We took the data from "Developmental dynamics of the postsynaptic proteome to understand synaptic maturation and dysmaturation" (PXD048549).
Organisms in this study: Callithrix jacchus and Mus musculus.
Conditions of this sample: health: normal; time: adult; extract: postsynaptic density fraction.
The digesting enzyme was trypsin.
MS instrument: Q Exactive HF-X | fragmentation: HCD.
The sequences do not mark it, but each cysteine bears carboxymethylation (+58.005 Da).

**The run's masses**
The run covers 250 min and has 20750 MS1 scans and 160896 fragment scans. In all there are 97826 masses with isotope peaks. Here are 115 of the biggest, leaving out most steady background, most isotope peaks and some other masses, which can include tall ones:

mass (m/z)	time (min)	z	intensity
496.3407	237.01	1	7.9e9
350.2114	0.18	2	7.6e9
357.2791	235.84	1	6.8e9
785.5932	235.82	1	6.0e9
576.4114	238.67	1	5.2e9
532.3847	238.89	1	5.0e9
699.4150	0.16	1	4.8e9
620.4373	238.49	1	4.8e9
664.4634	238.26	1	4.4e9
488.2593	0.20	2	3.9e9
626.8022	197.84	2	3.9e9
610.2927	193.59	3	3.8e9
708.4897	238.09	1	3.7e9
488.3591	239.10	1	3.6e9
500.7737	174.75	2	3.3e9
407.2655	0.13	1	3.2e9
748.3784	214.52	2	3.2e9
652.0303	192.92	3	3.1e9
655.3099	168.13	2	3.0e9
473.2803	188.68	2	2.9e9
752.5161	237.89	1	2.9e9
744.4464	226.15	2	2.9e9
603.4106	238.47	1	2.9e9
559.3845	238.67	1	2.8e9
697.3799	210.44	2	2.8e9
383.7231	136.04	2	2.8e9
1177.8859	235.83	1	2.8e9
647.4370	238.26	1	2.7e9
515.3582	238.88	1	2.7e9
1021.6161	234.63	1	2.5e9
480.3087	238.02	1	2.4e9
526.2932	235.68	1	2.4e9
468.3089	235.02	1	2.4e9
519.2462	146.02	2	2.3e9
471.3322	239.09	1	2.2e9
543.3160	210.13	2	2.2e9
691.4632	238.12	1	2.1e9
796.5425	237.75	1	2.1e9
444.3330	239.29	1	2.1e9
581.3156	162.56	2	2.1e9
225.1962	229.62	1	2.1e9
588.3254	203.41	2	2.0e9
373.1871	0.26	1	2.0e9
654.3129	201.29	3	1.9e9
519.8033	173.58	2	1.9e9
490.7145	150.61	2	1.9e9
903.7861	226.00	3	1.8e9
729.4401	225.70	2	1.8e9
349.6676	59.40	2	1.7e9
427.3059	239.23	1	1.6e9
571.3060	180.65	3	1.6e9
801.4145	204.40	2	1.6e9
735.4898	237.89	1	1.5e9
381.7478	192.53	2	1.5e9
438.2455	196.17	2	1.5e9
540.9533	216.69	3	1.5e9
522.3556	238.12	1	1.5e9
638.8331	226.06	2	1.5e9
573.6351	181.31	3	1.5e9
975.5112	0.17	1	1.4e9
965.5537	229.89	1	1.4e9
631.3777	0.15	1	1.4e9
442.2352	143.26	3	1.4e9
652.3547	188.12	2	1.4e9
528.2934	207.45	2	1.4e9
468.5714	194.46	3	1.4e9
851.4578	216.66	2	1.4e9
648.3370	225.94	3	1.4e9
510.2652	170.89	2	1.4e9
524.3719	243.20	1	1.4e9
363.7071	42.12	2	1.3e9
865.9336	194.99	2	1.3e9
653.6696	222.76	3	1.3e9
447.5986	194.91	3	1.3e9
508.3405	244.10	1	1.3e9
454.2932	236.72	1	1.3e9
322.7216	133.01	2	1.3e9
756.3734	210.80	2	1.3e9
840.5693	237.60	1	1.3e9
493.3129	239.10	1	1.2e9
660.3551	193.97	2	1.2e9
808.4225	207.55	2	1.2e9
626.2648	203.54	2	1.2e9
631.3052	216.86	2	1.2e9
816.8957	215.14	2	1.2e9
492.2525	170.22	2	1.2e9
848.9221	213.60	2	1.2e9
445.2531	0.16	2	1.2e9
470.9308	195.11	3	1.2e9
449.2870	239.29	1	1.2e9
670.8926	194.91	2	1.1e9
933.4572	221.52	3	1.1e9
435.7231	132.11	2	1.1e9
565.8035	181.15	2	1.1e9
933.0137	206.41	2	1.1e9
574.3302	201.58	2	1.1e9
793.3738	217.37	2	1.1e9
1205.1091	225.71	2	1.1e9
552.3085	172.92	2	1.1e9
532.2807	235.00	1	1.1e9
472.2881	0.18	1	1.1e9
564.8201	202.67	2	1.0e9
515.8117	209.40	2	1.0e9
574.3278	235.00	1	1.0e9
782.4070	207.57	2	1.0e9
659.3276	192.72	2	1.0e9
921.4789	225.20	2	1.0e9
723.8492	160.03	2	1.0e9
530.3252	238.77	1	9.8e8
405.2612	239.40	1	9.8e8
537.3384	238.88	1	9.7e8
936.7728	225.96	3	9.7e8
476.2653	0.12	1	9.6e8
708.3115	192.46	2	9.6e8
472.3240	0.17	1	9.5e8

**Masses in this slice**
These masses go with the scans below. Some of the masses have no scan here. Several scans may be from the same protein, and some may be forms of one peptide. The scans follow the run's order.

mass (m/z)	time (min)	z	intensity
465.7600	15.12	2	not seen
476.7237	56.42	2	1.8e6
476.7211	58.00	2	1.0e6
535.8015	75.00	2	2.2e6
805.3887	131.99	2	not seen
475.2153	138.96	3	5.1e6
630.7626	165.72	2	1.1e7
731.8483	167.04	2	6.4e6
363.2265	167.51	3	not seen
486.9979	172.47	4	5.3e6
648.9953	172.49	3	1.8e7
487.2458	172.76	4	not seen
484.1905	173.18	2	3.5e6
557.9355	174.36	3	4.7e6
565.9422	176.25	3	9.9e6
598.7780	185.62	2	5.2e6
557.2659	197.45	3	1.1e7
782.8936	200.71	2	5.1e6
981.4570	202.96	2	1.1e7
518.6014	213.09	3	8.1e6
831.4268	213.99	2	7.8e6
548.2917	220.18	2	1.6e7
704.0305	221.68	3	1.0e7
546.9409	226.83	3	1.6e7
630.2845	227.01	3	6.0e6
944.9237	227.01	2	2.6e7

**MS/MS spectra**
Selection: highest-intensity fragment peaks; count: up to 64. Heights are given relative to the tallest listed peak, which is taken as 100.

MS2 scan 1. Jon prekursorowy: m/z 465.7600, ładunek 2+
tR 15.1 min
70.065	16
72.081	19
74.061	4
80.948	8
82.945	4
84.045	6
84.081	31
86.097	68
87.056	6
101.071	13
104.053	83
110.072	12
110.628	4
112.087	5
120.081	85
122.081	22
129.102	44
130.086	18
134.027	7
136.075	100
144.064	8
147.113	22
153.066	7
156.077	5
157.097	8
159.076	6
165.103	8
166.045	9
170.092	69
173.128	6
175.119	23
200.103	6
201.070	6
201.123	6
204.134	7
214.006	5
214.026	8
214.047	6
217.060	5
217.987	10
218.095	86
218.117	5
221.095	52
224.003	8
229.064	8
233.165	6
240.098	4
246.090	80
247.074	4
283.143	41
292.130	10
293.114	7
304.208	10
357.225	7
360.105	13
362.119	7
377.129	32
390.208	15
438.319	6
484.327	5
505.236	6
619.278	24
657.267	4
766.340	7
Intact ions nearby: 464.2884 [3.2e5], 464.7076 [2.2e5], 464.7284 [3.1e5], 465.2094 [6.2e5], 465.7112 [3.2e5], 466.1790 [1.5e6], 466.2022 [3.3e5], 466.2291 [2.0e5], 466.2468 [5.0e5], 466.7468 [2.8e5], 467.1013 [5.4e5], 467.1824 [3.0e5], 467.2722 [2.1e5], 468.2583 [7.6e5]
Peak identities: -
Candidates, best first: no reliable match

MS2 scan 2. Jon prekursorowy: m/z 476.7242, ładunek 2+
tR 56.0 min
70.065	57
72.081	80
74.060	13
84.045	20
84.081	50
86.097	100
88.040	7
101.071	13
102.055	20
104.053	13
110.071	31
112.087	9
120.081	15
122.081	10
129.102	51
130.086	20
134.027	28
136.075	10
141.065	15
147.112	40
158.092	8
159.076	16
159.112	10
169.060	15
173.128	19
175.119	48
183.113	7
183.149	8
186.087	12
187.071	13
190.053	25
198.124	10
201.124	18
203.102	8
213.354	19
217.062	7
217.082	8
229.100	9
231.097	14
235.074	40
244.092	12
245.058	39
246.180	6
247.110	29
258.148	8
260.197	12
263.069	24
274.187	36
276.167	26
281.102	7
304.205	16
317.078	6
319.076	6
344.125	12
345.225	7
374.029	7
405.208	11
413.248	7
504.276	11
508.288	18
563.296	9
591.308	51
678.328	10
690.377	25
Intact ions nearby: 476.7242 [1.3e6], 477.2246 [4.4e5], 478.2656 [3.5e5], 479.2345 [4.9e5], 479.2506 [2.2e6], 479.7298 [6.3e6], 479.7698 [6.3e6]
Peak identities:
175.119 y1 +R
276.167 y2 +T
405.208 y3 +E
504.276 y4 +V
591.308 y5 +S
690.377 y6 +V
263.069 b2 +CT
158.092 y1-NH3
245.058 b2-H2O
344.125 b3-H2O
134.027 a1
235.074 a2
72.081 imm. V
74.060 imm. T
84.045 imm. E-H2O
102.055 imm. E
112.087 imm. R-NH3
Candidates, best first:
#1 CTVSVETR (prob. 0.99)
Source protein: Unconventional myosin-Id (MYO1D, F7IG85)

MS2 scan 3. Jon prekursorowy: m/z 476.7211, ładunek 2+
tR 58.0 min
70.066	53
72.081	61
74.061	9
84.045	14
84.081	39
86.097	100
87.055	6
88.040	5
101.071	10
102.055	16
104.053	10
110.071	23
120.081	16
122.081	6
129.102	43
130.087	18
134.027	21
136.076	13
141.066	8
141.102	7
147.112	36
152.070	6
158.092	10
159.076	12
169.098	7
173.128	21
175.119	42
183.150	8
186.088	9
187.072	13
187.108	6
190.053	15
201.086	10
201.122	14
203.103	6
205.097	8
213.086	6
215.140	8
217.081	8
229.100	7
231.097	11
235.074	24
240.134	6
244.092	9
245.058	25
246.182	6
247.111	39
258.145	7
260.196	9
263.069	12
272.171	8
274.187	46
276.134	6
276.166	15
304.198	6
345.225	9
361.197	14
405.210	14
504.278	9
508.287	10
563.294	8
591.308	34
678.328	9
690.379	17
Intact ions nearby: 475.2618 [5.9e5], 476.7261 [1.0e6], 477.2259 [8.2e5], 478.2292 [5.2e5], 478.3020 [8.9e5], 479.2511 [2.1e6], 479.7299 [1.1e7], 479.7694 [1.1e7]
The same precursor as scan 2, but 2 min later. The peaks in common include scan 2's b2, y1, y2, y3, y4, y5 and y6.
Peak identities:
175.119 y1 +R
276.166 y2 +T
405.210 y3 +E
504.278 y4 +V
591.308 y5 +S
690.379 y6 +V
263.069 b2 +CT
158.092 y1-NH3
245.058 b2-H2O
134.027 a1
235.074 a2
72.081 imm. V
74.061 imm. T
84.045 imm. E-H2O
102.055 imm. E
Candidates, best first:
#1 CTVSVETR (prob. 0.90)
Source protein: Unconventional myosin-Id (MYO1D, F7IG85)

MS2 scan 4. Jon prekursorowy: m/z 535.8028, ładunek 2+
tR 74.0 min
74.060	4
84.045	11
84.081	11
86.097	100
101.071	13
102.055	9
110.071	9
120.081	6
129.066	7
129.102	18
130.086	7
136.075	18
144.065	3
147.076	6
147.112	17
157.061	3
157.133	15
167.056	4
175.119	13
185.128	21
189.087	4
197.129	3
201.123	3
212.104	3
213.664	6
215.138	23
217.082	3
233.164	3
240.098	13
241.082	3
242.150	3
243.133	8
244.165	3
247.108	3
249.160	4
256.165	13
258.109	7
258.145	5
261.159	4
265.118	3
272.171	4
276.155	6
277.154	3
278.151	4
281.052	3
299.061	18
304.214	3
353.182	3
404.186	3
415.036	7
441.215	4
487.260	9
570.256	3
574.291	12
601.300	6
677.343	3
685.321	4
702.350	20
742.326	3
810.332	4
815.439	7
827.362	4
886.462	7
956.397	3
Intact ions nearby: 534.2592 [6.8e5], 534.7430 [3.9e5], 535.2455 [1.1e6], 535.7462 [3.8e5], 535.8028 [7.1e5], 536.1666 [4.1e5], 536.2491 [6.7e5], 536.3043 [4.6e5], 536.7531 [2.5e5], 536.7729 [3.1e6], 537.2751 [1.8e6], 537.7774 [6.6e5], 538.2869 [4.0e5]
Peak identities:
175.119 y1 +R
487.260 y4 +PSQ
601.300 y5 +N
702.350 y6 +T
815.439 y7 +I
185.128 b2 +IA
256.165 b3 +A
685.321 y6-NH3
157.133 a2
74.060 imm. T
84.045 imm. Q-NH3
86.097 imm. L/I
101.071 imm. Q
Candidates, best first:
#1 IAAITNPSQR (prob. 0.99)
Source protein: Unconventional myosin-Id (MYO1D, F7IG85)

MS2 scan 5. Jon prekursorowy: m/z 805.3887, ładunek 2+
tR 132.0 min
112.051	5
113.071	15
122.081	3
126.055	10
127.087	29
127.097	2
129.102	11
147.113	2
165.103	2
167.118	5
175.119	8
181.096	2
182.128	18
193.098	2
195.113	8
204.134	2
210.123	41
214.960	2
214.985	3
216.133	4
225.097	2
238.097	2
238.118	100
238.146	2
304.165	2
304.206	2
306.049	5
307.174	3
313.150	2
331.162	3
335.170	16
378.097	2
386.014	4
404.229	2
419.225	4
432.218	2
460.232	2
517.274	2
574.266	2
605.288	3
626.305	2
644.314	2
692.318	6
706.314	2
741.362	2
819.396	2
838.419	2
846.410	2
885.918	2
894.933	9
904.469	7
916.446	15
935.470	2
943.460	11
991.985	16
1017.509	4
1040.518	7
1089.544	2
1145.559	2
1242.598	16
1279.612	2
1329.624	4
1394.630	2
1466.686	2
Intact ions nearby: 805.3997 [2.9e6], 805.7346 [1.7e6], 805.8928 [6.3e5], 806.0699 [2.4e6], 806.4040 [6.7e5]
Peak identities:
147.113 y1 +K
204.134 y2 +G
419.225 y5 +SGA
605.288 y7 +GE
692.318 y8 +S
904.469 y10 +VI
1279.612 y13 +TCI
1394.630 y14 +D
216.133 b2 +SK
331.162 b3 +D
706.314 b6 +TCI
129.102 y1-H2O
313.150 b3-H2O
Candidates, best first:
#1 SKDTCIVISGESGAGK (prob. 0.90)
Source protein: Unconventional myosin-Id (MYO1D, F7IG85)

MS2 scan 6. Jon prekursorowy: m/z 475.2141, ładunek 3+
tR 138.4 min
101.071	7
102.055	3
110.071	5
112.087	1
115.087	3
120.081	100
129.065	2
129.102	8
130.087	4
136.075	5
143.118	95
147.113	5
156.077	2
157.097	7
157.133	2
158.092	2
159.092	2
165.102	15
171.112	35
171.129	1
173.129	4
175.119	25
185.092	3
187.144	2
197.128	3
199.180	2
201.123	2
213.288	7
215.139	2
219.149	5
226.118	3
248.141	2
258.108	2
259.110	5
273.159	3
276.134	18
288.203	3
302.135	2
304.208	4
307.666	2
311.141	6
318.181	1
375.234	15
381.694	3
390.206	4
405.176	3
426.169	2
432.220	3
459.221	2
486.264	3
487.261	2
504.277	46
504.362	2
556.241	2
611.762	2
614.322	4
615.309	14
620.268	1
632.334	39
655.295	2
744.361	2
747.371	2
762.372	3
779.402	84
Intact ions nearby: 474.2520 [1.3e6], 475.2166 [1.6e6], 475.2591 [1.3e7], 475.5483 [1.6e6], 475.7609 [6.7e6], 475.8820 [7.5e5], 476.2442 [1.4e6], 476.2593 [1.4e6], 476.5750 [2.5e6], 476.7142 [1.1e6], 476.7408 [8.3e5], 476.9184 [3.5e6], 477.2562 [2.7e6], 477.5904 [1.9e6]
Peak identities:
175.119 y1 +R
311.141 y4^2+ +ERC
426.169 y6^2+ +DD
556.241 y8^2+ +IF
620.268 y9^2+ +Q
185.092 b2 +SP
158.092 y1-NH3
302.135 y4-H2O^2+
611.762 y9-NH3^2+
157.097 a2
101.071 imm. Q
102.055 imm. E
112.087 imm. R-NH3
120.081 imm. F
Candidates, best first:
#1 SPQIFDDERCR (prob. 0.90)
Source protein: Unconventional myosin-Id (MYO1D, F7IG85)
Probable second peptide in the scan: AVFQESIR (2+), giving b2 171.112, y2 288.203, b3 318.181, y3 375.234, y4 504.277, y5 632.334, y6 779.402

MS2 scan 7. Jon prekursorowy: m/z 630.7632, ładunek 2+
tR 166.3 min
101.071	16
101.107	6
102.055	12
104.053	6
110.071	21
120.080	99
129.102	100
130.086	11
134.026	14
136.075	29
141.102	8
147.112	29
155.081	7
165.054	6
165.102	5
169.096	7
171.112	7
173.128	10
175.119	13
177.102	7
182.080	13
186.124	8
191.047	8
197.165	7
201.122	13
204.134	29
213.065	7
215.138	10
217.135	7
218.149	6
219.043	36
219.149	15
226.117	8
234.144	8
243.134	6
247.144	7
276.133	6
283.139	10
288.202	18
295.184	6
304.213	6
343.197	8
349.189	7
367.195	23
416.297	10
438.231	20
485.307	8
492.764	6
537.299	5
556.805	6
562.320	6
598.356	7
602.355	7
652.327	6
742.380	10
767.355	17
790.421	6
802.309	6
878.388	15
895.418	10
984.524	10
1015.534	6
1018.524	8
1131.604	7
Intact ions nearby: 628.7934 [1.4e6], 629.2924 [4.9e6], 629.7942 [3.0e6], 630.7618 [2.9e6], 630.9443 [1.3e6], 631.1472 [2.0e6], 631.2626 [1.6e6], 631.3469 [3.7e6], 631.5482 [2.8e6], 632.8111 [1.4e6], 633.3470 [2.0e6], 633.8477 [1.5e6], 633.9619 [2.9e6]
Peak identities:
147.112 y1 +K
204.134 y2 +G
367.195 y3 +Y
438.231 y4 +A
537.299 y5 +V
652.327 y6 +D
767.355 y7 +D
895.418 y8 +Q
219.043 b2 +CG
129.102 y1-H2O
130.086 y1-NH3
186.124 y2-H2O
349.189 y3-H2O
878.388 y8-NH3
134.026 a1
191.047 a2
171.112 int. VA
276.133 int. FQ
101.071 imm. Q
101.107 imm. K
120.080 imm. F
136.075 imm. Y
Candidates, best first:
#1 CGFQDDVAYGK (prob. 0.99)
Source protein: Unconventional myosin-Id (MYO1D, F7IG85)

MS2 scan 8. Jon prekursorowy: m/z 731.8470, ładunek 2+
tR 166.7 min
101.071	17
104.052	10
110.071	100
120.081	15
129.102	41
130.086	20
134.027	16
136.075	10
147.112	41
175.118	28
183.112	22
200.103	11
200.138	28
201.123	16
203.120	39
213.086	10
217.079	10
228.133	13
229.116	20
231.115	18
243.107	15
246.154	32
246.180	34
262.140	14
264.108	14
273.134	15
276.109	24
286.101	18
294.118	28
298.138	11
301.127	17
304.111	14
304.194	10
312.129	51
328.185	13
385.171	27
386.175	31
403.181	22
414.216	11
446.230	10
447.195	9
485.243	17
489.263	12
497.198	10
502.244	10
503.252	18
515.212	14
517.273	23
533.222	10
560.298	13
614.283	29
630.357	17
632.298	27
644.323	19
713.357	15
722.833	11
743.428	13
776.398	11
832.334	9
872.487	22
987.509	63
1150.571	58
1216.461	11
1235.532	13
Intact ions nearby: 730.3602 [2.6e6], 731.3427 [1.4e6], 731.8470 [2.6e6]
Peak identities:
147.112 y1 +K
262.140 y2 +D
489.263 y4 +NL
560.298 y5 +A
987.509 y9
228.133 b2 +QV
129.102 y1-H2O
130.086 y1-NH3
101.071 a1
200.138 a2
722.833 precursor-H2O^2+
Candidates, best first:
#1 QVCSGEQLANLDK (prob. 0.90)
Source protein: Exocyst complex component 5 (Exoc5, Q3TPX4, Mus musculus)
Probable second peptide in the scan: SSHYDELLAAEAR (2+), giving y1 175.118, y2 246.154, b3 312.129, y5 517.273, y6 630.357, y8 872.487, y10 1150.571

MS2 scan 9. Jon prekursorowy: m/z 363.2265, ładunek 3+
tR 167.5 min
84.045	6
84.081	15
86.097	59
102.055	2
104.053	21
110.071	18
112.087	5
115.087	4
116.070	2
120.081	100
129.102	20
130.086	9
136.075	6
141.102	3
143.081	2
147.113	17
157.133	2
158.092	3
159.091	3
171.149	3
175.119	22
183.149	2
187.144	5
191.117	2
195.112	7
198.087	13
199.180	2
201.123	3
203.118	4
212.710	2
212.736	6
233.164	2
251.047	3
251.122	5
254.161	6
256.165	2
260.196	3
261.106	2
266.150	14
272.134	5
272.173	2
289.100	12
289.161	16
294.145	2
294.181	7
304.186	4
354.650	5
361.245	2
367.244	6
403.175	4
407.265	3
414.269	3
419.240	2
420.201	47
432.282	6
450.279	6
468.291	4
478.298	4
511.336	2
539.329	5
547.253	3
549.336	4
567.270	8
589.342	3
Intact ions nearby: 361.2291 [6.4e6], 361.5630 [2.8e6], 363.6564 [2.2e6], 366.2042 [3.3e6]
Peak identities:
147.113 y1 +K
294.181 y2 +F
407.265 y3 +L
478.298 y4 +A
549.336 y5 +A
254.161 b2 +RP
367.244 b3 +L
468.291 b4 +T
539.329 b5 +A
129.102 y1-H2O
130.086 y1-NH3
175.119 b3-H2O^2+
450.279 b4-H2O
511.336 a5
115.087 int. AA-CO
143.081 int. AA
256.165 int. AAL
84.081 imm. K-NH3
86.097 imm. L/I
112.087 imm. R-NH3
120.081 imm. F
Candidates, best first:
#1 RPLTAAALFK (prob. 0.99)
Source protein: Unconventional myosin-Id (MYO1D, F7IG85)

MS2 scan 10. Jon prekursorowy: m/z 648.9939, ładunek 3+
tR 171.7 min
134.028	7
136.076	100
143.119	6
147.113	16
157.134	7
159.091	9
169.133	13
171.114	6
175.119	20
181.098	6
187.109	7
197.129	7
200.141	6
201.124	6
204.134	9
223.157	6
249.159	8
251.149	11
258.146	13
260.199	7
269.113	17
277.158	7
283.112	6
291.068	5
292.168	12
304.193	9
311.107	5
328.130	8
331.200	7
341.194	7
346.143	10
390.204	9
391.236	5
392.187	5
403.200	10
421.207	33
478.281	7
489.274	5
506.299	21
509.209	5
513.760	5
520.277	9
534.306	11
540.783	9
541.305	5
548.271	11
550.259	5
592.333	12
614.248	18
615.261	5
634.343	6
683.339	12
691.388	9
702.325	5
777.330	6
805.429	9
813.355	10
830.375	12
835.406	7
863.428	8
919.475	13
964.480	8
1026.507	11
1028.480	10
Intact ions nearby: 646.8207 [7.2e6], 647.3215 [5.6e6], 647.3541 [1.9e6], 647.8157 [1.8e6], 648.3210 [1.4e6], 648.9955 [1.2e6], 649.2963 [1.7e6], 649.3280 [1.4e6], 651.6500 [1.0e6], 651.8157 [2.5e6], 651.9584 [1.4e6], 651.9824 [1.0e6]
Peak identities:
147.113 y1 +K
204.134 y2 +G
341.194 y3 +H
541.305 y5 +SL
702.325 y6 +C
830.375 y7 +Q
1026.507 y9 +PV
513.760 y9^2+
251.149 b2 +HL
478.281 b4 +QV
691.388 b6 +NV
805.429 b7 +N
919.475 b8 +N
187.109 y2-NH3
813.355 y7-NH3
223.157 a2
Candidates, best first:
#1 HLQVNVNNPVQCSLHGK (prob. 0.99)
Source protein: Unconventional myosin-Id (MYO1D, F7IG85)

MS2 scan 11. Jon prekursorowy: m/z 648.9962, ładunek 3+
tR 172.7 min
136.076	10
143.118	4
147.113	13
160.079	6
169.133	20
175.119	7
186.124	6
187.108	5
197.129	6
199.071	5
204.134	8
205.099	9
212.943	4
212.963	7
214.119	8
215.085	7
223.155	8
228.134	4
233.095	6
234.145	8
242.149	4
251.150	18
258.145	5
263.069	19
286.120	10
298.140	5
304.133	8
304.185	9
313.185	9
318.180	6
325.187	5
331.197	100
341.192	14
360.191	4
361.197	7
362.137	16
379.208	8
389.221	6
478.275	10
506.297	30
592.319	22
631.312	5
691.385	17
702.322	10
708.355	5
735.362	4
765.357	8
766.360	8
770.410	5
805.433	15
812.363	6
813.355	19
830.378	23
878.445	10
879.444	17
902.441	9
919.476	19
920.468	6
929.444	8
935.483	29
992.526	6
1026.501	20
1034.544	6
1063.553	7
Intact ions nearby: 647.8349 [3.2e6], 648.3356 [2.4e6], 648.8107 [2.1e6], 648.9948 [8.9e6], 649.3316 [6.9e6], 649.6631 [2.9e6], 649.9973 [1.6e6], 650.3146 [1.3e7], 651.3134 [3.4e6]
Same precursor as scan 10. Shared peaks include scan 10's b7, b8, y1, y2, y3, y6, y7 and y9.
Peak identities:
147.113 y1 +K
204.134 y2 +G
341.192 y3 +H
702.322 y6 +CSL
830.378 y7 +Q
929.444 y8 +V
1026.501 y9 +P
251.150 b2 +HL
379.208 b3 +Q
478.275 b4 +V
592.319 b5 +N
691.385 b6 +V
805.433 b7 +N
919.476 b8 +N
186.124 y2-H2O
187.108 y2-NH3
812.363 y7-H2O
813.355 y7-NH3
361.197 b3-H2O
902.441 b8-NH3
223.155 a2
313.185 int. VNV
325.187 int. PVQ
Candidates, best first:
#1 HLQVNVNNPVQCSLHGK (prob. 0.99)
Source protein: Unconventional myosin-Id (MYO1D, F7IG85)
Probable second peptide in the scan: M[Oxidation]DVGGLSDPYVK (2+), giving b2 263.069, b3 362.137, y4 506.297, y6 708.355, y9 935.483, y10 1034.544

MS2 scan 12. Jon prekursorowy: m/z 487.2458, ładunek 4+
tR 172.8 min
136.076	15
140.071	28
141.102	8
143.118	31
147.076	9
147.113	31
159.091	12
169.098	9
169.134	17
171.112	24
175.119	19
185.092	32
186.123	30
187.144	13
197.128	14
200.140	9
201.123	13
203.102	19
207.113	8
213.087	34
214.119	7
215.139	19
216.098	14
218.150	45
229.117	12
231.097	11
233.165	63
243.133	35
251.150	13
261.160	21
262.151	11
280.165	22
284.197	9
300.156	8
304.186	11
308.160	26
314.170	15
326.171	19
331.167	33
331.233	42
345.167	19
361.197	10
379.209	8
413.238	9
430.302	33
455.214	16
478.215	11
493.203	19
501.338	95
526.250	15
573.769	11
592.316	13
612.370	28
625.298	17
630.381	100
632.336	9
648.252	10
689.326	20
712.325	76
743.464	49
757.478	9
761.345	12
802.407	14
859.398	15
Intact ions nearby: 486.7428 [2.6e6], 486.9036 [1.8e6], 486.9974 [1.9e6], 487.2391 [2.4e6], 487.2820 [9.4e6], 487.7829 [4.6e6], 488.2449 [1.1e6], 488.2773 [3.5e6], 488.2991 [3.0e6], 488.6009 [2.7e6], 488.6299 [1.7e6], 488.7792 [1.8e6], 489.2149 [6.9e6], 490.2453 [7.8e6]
Peak identities: -
Candidates, best first: none found

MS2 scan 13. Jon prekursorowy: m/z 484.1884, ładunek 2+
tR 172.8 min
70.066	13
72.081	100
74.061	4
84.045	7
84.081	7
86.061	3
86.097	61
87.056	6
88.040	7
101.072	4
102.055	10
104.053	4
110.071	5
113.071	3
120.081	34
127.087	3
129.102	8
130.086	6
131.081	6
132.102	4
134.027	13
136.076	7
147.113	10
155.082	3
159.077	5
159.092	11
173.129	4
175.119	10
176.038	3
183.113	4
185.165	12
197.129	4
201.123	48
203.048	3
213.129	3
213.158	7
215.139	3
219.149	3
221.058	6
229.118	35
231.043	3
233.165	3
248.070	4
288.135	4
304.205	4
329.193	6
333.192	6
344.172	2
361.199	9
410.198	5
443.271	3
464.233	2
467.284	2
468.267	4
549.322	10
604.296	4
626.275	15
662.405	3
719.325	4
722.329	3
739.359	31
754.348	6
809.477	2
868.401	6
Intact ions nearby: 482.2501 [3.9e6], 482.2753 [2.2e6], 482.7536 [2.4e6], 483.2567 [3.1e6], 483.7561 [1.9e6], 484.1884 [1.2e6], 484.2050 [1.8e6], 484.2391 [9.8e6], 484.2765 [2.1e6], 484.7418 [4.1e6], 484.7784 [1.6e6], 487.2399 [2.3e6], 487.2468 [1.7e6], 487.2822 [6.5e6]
Peak identities:
175.119 y1 +R
361.199 y2 +W
604.296 y4 +GW
719.325 y5 +D
344.172 y2-NH3
231.043 b2-H2O
134.027 a1
221.058 a2
88.040 imm. D
159.092 imm. W
Candidates, best first:
#1 CSDGWWR (prob. 0.90)
Source protein: Cytoplasmic protein (NCK2, F7HUY1) (or a close relative)

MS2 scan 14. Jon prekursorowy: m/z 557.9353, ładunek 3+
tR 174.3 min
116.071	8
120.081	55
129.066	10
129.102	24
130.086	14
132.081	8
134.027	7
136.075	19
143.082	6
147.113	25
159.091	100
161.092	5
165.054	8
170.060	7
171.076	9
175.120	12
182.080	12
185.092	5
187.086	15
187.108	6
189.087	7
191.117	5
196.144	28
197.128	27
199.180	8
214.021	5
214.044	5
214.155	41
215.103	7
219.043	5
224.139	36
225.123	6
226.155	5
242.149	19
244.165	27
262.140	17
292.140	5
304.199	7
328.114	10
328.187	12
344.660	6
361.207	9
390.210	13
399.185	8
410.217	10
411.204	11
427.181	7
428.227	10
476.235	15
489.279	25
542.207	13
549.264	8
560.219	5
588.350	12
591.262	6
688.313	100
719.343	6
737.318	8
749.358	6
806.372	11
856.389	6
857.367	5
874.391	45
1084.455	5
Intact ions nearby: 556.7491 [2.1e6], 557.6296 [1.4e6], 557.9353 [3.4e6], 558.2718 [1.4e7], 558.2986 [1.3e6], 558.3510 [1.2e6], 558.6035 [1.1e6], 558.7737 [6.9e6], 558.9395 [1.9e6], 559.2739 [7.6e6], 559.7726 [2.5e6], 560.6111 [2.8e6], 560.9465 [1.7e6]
Peak identities:
175.120 y1 +R
390.210 y3 +TN
489.279 y4 +V
588.350 y5 +V
749.358 y6 +C
806.372 y7 +G
292.140 b3 +PGH
719.343 b7
1084.455 b10 +FGC
120.081 imm. F
Candidates, best first:
#1 PGHLQEGFGCVVTNR (prob. 0.99)
Source protein: SERPINE1 mRNA-binding protein 1 (Serbp1, Q9CY58, Mus musculus)

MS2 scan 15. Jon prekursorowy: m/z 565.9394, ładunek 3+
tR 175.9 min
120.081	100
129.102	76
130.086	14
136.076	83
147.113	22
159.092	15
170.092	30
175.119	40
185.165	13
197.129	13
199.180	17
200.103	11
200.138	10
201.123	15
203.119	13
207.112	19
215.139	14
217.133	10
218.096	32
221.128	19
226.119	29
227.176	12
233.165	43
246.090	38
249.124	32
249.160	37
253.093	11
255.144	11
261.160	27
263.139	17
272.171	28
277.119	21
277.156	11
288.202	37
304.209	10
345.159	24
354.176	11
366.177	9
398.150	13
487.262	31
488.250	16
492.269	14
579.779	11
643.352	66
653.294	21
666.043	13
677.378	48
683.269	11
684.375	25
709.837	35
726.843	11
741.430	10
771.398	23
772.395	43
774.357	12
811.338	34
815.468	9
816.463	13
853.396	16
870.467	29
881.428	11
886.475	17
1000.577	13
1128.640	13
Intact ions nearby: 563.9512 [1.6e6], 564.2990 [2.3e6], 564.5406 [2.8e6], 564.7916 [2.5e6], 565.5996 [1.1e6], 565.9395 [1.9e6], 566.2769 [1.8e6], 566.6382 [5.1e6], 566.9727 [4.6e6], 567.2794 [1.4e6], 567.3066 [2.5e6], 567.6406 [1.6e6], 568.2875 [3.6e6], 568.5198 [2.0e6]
Peak identities:
175.119 y1 +R
272.171 y2 +P
487.262 y4 +NT
643.352 y6 +GV
772.395 y7 +E
398.150 b3 +VCH
811.338 b7
255.144 y2-NH3
653.294 b12-H2O^2+
Candidates, best first:
#1 VCHLGDQLEGVNTPR (prob. 0.90)
Source protein: Exocyst complex component 5 (Exoc5, Q3TPX4, Mus musculus)

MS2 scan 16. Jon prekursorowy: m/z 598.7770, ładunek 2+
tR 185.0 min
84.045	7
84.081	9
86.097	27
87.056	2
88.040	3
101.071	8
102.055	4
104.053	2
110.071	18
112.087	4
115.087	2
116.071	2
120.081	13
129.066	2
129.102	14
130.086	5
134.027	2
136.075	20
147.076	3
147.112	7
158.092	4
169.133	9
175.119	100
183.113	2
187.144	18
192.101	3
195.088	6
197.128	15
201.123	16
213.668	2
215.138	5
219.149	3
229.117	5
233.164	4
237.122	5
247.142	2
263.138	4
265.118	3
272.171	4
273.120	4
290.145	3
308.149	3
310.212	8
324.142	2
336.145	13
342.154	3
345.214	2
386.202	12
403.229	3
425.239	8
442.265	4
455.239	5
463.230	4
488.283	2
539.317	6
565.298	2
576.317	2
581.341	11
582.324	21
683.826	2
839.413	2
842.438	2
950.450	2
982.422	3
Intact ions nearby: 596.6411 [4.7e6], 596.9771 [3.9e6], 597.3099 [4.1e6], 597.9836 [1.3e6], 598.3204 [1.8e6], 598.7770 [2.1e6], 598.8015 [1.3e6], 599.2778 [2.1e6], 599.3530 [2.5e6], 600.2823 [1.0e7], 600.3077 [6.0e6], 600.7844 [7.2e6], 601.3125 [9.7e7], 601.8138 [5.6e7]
Peak identities:
147.112 y1 +K
463.230 y4 +GQM
576.317 y5 +I
982.422 y8 +NCM
215.138 b2 +TL
129.102 y1-H2O
130.086 y1-NH3
197.128 b2-H2O
187.144 a2
84.045 imm. Q-NH3
84.081 imm. K-NH3
86.097 imm. L/I
87.056 imm. N
101.071 imm. Q
104.053 imm. M
Candidates, best first:
#1 TLNCMIGQMK (prob. 0.90)
Source protein: Exocyst complex component 5 (Exoc5, Q3TPX4, Mus musculus)

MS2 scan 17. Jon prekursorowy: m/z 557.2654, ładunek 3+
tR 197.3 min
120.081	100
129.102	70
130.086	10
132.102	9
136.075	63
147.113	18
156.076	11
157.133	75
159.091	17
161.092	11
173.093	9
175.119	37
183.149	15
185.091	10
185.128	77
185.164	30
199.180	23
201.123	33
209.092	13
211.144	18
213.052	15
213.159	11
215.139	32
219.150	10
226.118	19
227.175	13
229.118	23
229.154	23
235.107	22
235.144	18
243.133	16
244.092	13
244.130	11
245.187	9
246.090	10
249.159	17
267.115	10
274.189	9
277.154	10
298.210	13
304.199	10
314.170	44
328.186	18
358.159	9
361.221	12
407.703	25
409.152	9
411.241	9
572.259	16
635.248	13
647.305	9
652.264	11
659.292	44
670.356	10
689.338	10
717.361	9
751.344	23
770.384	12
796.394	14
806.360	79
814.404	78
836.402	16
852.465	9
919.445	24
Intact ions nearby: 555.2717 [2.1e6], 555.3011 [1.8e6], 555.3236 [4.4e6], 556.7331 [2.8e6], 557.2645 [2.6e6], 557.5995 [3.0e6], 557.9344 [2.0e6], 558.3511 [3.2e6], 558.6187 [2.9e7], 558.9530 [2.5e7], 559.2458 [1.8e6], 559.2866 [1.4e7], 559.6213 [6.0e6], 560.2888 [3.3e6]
Peak identities:
175.119 y1 +R
274.189 y2 +V
411.241 y3 +H
572.259 y4 +C
659.292 y5 +S
806.360 y6 +F
919.445 y7 +L
244.130 b2 +DK
751.344 b6
226.118 b2-H2O
635.248 b5-NH3
409.152 int. YMN
120.081 imm. F
136.075 imm. Y
Candidates, best first:
#1 DKYMNVLFSCHVR (prob. 0.98)
Source protein: Unconventional myosin-Id (MYO1D, F7IG85)

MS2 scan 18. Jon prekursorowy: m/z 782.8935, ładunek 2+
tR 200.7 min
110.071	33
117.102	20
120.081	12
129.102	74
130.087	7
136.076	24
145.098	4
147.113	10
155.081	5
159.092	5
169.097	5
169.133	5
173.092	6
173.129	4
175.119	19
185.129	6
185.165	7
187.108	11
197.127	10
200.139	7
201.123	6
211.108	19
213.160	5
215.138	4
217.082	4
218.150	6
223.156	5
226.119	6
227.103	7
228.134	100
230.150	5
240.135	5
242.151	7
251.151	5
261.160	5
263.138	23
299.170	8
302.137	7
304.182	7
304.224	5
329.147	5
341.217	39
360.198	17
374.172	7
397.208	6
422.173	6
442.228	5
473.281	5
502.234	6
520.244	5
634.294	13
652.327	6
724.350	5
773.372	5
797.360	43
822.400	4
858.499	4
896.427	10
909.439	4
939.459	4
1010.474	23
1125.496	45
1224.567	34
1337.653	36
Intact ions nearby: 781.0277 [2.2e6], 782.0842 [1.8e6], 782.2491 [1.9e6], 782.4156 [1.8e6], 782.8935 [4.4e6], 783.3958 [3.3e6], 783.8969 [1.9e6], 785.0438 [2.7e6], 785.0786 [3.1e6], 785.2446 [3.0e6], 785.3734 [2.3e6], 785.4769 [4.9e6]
Peak identities:
175.119 y1 +R
360.198 y3 +GQ
473.281 y4 +I
634.294 y5 +C
797.360 y6 +Y
896.427 y7 +V
1010.474 y8 +N
1125.496 y9 +D
1224.567 y10 +V
1337.653 y11 +L
228.134 b2 +VQ
341.217 b3 +L
724.350 y12-H2O^2+
211.108 b2-NH3
652.327 b6-NH3
200.139 a2
185.165 int. LV-CO
213.160 int. LV
242.151 int. QL
263.138 int. VY
299.170 int. IGQ
329.147 int. VDN
442.228 int. LVDN
136.076 imm. Y
Candidates, best first:
#1 VQLVDNVYCIGQR (prob. 0.99)
Source protein: Cytoplasmic protein (NCK2, F7HUY1)

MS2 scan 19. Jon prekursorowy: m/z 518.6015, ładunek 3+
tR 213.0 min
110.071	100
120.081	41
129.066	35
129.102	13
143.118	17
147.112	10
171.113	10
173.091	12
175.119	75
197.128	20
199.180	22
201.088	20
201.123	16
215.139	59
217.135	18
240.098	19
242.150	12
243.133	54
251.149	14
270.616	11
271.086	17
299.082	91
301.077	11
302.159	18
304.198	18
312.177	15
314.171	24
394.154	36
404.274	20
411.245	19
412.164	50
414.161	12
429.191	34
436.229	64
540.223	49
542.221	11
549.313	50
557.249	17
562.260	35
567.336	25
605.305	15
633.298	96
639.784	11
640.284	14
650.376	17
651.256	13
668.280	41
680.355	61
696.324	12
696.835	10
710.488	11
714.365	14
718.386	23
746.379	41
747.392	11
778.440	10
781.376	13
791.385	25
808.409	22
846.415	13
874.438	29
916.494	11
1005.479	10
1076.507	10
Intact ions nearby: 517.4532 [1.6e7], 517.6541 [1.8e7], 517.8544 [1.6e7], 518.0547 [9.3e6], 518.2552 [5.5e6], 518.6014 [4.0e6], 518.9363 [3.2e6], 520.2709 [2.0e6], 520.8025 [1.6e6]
Peak identities:
175.119 y1 +R
436.229 y3 +FN
549.313 y4 +I
680.355 y5 +M
808.409 y6 +Q
562.260 b4
633.298 b5 +A
746.379 b6 +L
874.438 b7 +Q
1005.479 b8 +M
791.385 y6-NH3
605.305 a5
718.386 a6
314.171 int. EAL
120.081 imm. F
Candidates, best first:
#1 RFEEALQMIFNR (prob. 0.99)
Source protein: Unconventional myosin-Id (MYO1D, F7IG85)

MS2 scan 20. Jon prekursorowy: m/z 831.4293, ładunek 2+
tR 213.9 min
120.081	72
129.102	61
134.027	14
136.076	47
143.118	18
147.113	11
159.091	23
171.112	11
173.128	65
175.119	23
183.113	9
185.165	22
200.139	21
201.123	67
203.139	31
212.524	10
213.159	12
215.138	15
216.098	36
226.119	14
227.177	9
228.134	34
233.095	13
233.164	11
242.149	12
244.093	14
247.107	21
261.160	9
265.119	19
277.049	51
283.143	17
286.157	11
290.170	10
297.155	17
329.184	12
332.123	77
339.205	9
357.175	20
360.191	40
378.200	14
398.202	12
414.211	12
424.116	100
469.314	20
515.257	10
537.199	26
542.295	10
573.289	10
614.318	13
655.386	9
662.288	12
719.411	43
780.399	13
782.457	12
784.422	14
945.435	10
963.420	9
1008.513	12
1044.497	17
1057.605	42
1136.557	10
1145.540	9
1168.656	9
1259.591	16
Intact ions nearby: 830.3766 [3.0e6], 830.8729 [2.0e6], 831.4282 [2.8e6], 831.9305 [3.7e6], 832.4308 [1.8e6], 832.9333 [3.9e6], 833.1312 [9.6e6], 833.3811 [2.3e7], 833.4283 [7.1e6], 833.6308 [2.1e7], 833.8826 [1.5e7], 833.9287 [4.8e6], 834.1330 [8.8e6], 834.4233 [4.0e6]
Peak identities:
203.139 y2 +LA
290.170 y3 +S
171.112 b2 +GI
542.295 b5 +KNE
655.386 b6 +L
784.422 b7 +E
945.435 b8 +C
1044.497 b9 +V
1145.540 b10 +T
573.289 b10^2+
1259.591 b11 +N
143.118 a2
Candidates, best first:
#1 GIKNELECVTNISLA (prob. 0.90)
Source protein: Wiskott-Aldrich syndrome protein family member (WASF1, F7AUN9)

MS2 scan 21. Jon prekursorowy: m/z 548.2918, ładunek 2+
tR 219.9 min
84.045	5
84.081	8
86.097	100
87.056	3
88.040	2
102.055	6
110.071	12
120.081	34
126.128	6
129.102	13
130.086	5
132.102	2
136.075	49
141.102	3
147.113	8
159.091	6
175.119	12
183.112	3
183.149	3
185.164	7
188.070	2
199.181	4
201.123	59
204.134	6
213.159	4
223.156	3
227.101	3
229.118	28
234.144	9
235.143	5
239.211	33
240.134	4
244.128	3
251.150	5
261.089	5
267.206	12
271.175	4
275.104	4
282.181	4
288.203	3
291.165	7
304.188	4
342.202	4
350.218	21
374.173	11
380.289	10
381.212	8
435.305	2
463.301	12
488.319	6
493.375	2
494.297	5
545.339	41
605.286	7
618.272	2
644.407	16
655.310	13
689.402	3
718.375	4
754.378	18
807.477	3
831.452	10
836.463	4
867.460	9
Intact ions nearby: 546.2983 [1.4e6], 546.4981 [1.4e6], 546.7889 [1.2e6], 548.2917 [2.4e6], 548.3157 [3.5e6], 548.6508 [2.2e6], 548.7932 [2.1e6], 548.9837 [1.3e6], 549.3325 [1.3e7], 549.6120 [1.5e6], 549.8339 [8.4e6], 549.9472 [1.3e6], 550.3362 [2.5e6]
Peak identities:
147.113 y1 +K
234.144 y2 +S
381.212 y3 +F
494.297 y4 +L
655.310 y5 +C
754.378 y6 +V
867.460 y7 +I
229.118 b2 +DL
342.202 b3 +I
129.102 y1-H2O
130.086 y1-NH3
88.040 a1
201.123 a2
261.089 int. VC
275.104 int. CL
374.173 int. IVC
84.081 imm. K-NH3
86.097 imm. L/I
120.081 imm. F
Candidates, best first:
#1 DLIVCLFSK (prob. 0.99)
Source protein: Unconventional myosin-Id (MYO1D, F7IG85)
Probable second peptide in the scan: VLHIPEFYVGSILR (3+), giving y1 175.119, b2 213.159, y2 288.203, b3 350.218, b4 463.301, y4 488.319, y5 545.339, y6 644.407, b6 689.402, b7 836.463

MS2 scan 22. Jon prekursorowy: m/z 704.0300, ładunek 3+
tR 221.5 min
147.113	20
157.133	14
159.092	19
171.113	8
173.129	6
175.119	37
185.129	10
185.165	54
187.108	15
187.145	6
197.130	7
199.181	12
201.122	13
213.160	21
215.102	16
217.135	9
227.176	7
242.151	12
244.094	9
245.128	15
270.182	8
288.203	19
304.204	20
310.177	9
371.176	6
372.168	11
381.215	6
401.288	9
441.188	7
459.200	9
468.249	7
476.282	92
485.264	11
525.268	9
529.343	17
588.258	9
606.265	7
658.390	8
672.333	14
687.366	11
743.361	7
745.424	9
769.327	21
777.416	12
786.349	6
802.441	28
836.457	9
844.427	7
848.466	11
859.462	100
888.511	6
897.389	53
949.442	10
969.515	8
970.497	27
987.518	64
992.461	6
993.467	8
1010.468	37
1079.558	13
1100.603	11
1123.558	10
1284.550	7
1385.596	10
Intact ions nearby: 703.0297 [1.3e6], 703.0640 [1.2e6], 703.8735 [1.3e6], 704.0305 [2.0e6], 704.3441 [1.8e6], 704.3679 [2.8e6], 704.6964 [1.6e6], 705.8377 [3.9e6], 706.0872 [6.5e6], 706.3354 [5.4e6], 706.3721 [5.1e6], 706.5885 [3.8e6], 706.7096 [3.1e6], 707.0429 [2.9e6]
Peak identities:
175.119 y1 +R
288.203 y2 +L
401.288 y3 +I
529.343 y4 +Q
658.390 y5 +E
745.424 y6 +S
802.441 y7 +G
859.462 y8 +G
987.518 y9 +Q
1100.603 y10 +L
372.168 b3 +SFH
459.200 b4 +S
606.265 b5 +F
769.327 b6 +Y
897.389 b7 +Q
1010.468 b8 +L
1123.558 b9 +L
969.515 y9-H2O
970.497 y9-NH3
485.264 y9-H2O^2+
441.188 b4-H2O
588.258 b5-H2O
992.461 b8-H2O
199.181 int. LL-CO
227.176 int. LL
242.151 int. QL
Candidates, best first:
#1 SFHSFYQLLQGGSEQILR (prob. 0.99)
Source protein: Unconventional myosin-Id (MYO1D, F7IG85)

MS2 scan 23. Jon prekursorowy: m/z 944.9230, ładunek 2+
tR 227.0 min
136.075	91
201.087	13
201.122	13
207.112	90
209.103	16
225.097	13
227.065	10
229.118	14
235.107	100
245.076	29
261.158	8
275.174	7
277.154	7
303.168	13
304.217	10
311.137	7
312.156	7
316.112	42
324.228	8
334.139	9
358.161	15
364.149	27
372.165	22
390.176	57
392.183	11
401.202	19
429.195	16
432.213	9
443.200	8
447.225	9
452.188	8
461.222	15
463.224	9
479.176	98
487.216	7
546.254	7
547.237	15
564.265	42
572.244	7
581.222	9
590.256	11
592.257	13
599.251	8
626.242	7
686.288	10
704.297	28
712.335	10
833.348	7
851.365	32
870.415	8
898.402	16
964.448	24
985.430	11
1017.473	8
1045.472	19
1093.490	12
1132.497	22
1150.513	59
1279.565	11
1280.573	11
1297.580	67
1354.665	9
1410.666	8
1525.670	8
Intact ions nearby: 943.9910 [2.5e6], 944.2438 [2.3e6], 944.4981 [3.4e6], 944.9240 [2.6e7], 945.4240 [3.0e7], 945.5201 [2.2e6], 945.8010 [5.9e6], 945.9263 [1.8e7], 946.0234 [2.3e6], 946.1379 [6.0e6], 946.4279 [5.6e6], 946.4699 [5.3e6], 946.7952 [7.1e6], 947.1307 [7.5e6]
Peak identities:
390.176 y3 +HSF
590.256 y5 +EA
704.297 y6 +N
851.365 y7 +F
964.448 y8 +L
1093.490 y9 +E
1150.513 y10 +G
1297.580 y11 +F
1410.666 y12 +I
235.107 b2 +YA
364.149 b3 +E
479.176 b4 +D
592.257 b5 +I
372.165 y3-H2O
443.200 y4-H2O
572.244 y5-H2O
686.288 y6-H2O
833.348 y7-H2O
1132.497 y10-H2O
1279.565 y11-H2O
207.112 a2
564.265 a5
201.087 int. AE
201.122 int. DI-CO
209.103 int. AH
225.097 int. HS
227.065 int. ED-H2O
229.118 int. DI
245.076 int. ED
261.158 int. IF
316.112 int. AED
334.139 int. FGE
358.161 int. EDI
429.195 int. AEDI
447.225 int. IFGE
452.188 int. NEAH
136.075 imm. Y
1280.573 y11-H2O iso1
Candidates, best first:
#1 YAEDIFGELFNEAHSF (prob. 0.99)
Source protein: Wiskott-Aldrich syndrome protein family member (WASF1, F7AUN9)

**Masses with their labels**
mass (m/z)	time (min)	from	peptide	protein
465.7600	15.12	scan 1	unassigned	-
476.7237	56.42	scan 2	CTVSVETR	MYO1D
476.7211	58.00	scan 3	CTVSVETR	MYO1D
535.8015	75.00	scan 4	IAAITNPSQR	MYO1D
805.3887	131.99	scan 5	SKDTCIVISGESGAGK	MYO1D
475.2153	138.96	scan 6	SPQIFDDERCR	MYO1D
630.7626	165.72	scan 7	CGFQDDVAYGK	MYO1D
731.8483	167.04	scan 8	QVCSGEQLANLDK	Exoc5
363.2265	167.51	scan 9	RPLTAAALFK	MYO1D
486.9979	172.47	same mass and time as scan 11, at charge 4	HLQVNVNNPVQCSLHGK	MYO1D
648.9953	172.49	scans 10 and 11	HLQVNVNNPVQCSLHGK	MYO1D
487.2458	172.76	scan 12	unassigned	-
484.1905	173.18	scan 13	CSDGWWR	NCK2 (or a close relative)
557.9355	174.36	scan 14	PGHLQEGFGCVVTNR	Serbp1
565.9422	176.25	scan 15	VCHLGDQLEGVNTPR	Exoc5
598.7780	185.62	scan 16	TLNCMIGQMK	Exoc5
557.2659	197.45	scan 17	DKYMNVLFSCHVR	MYO1D
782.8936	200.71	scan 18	VQLVDNVYCIGQR	NCK2
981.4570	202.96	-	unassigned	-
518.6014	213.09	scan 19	RFEEALQMIFNR	MYO1D
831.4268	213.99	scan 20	GIKNELECVTNISLA	WASF1
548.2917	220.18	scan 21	DLIVCLFSK	MYO1D
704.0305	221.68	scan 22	SFHSFYQLLQGGSEQILR	MYO1D
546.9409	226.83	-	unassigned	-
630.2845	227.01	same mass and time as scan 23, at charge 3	YAEDIFGELFNEAHSF	WASF1
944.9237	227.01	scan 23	YAEDIFGELFNEAHSF	WASF1

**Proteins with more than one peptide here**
- Scans 2, 3, 4, 5, 6, 7, 9, 10, 11, 17, 19, 21 and 22: 11 peptides of Unconventional myosin-Id (MYO1D, F7IG85). These scans cover residues 93-108, 119-128, 200-217, 560-569, 597-607, 666-676, 771-782, 852-864, 926-934, 959-975 and 977-984 of its 1006 residues.
- Scans 8, 15 and 16: 3 peptides of Exocyst complex component 5 (Exoc5, Q3TPX4, Mus musculus). These scans cover residues 110-124, 539-548 and 673-685 of its 708 residues.
- Scans 13 and 18: 2 peptides of Cytoplasmic protein (NCK2, F7HUY1). These scans cover residues 144-150 and 335-347 of its 380 residues. 1 of the peptides could also come from a close relative.
- Scans 20 and 23: 2 peptides of Wiskott-Aldrich syndrome protein family member (WASF1, F7AUN9). These scans cover residues 21-35 and 47-62 of its 559 residues.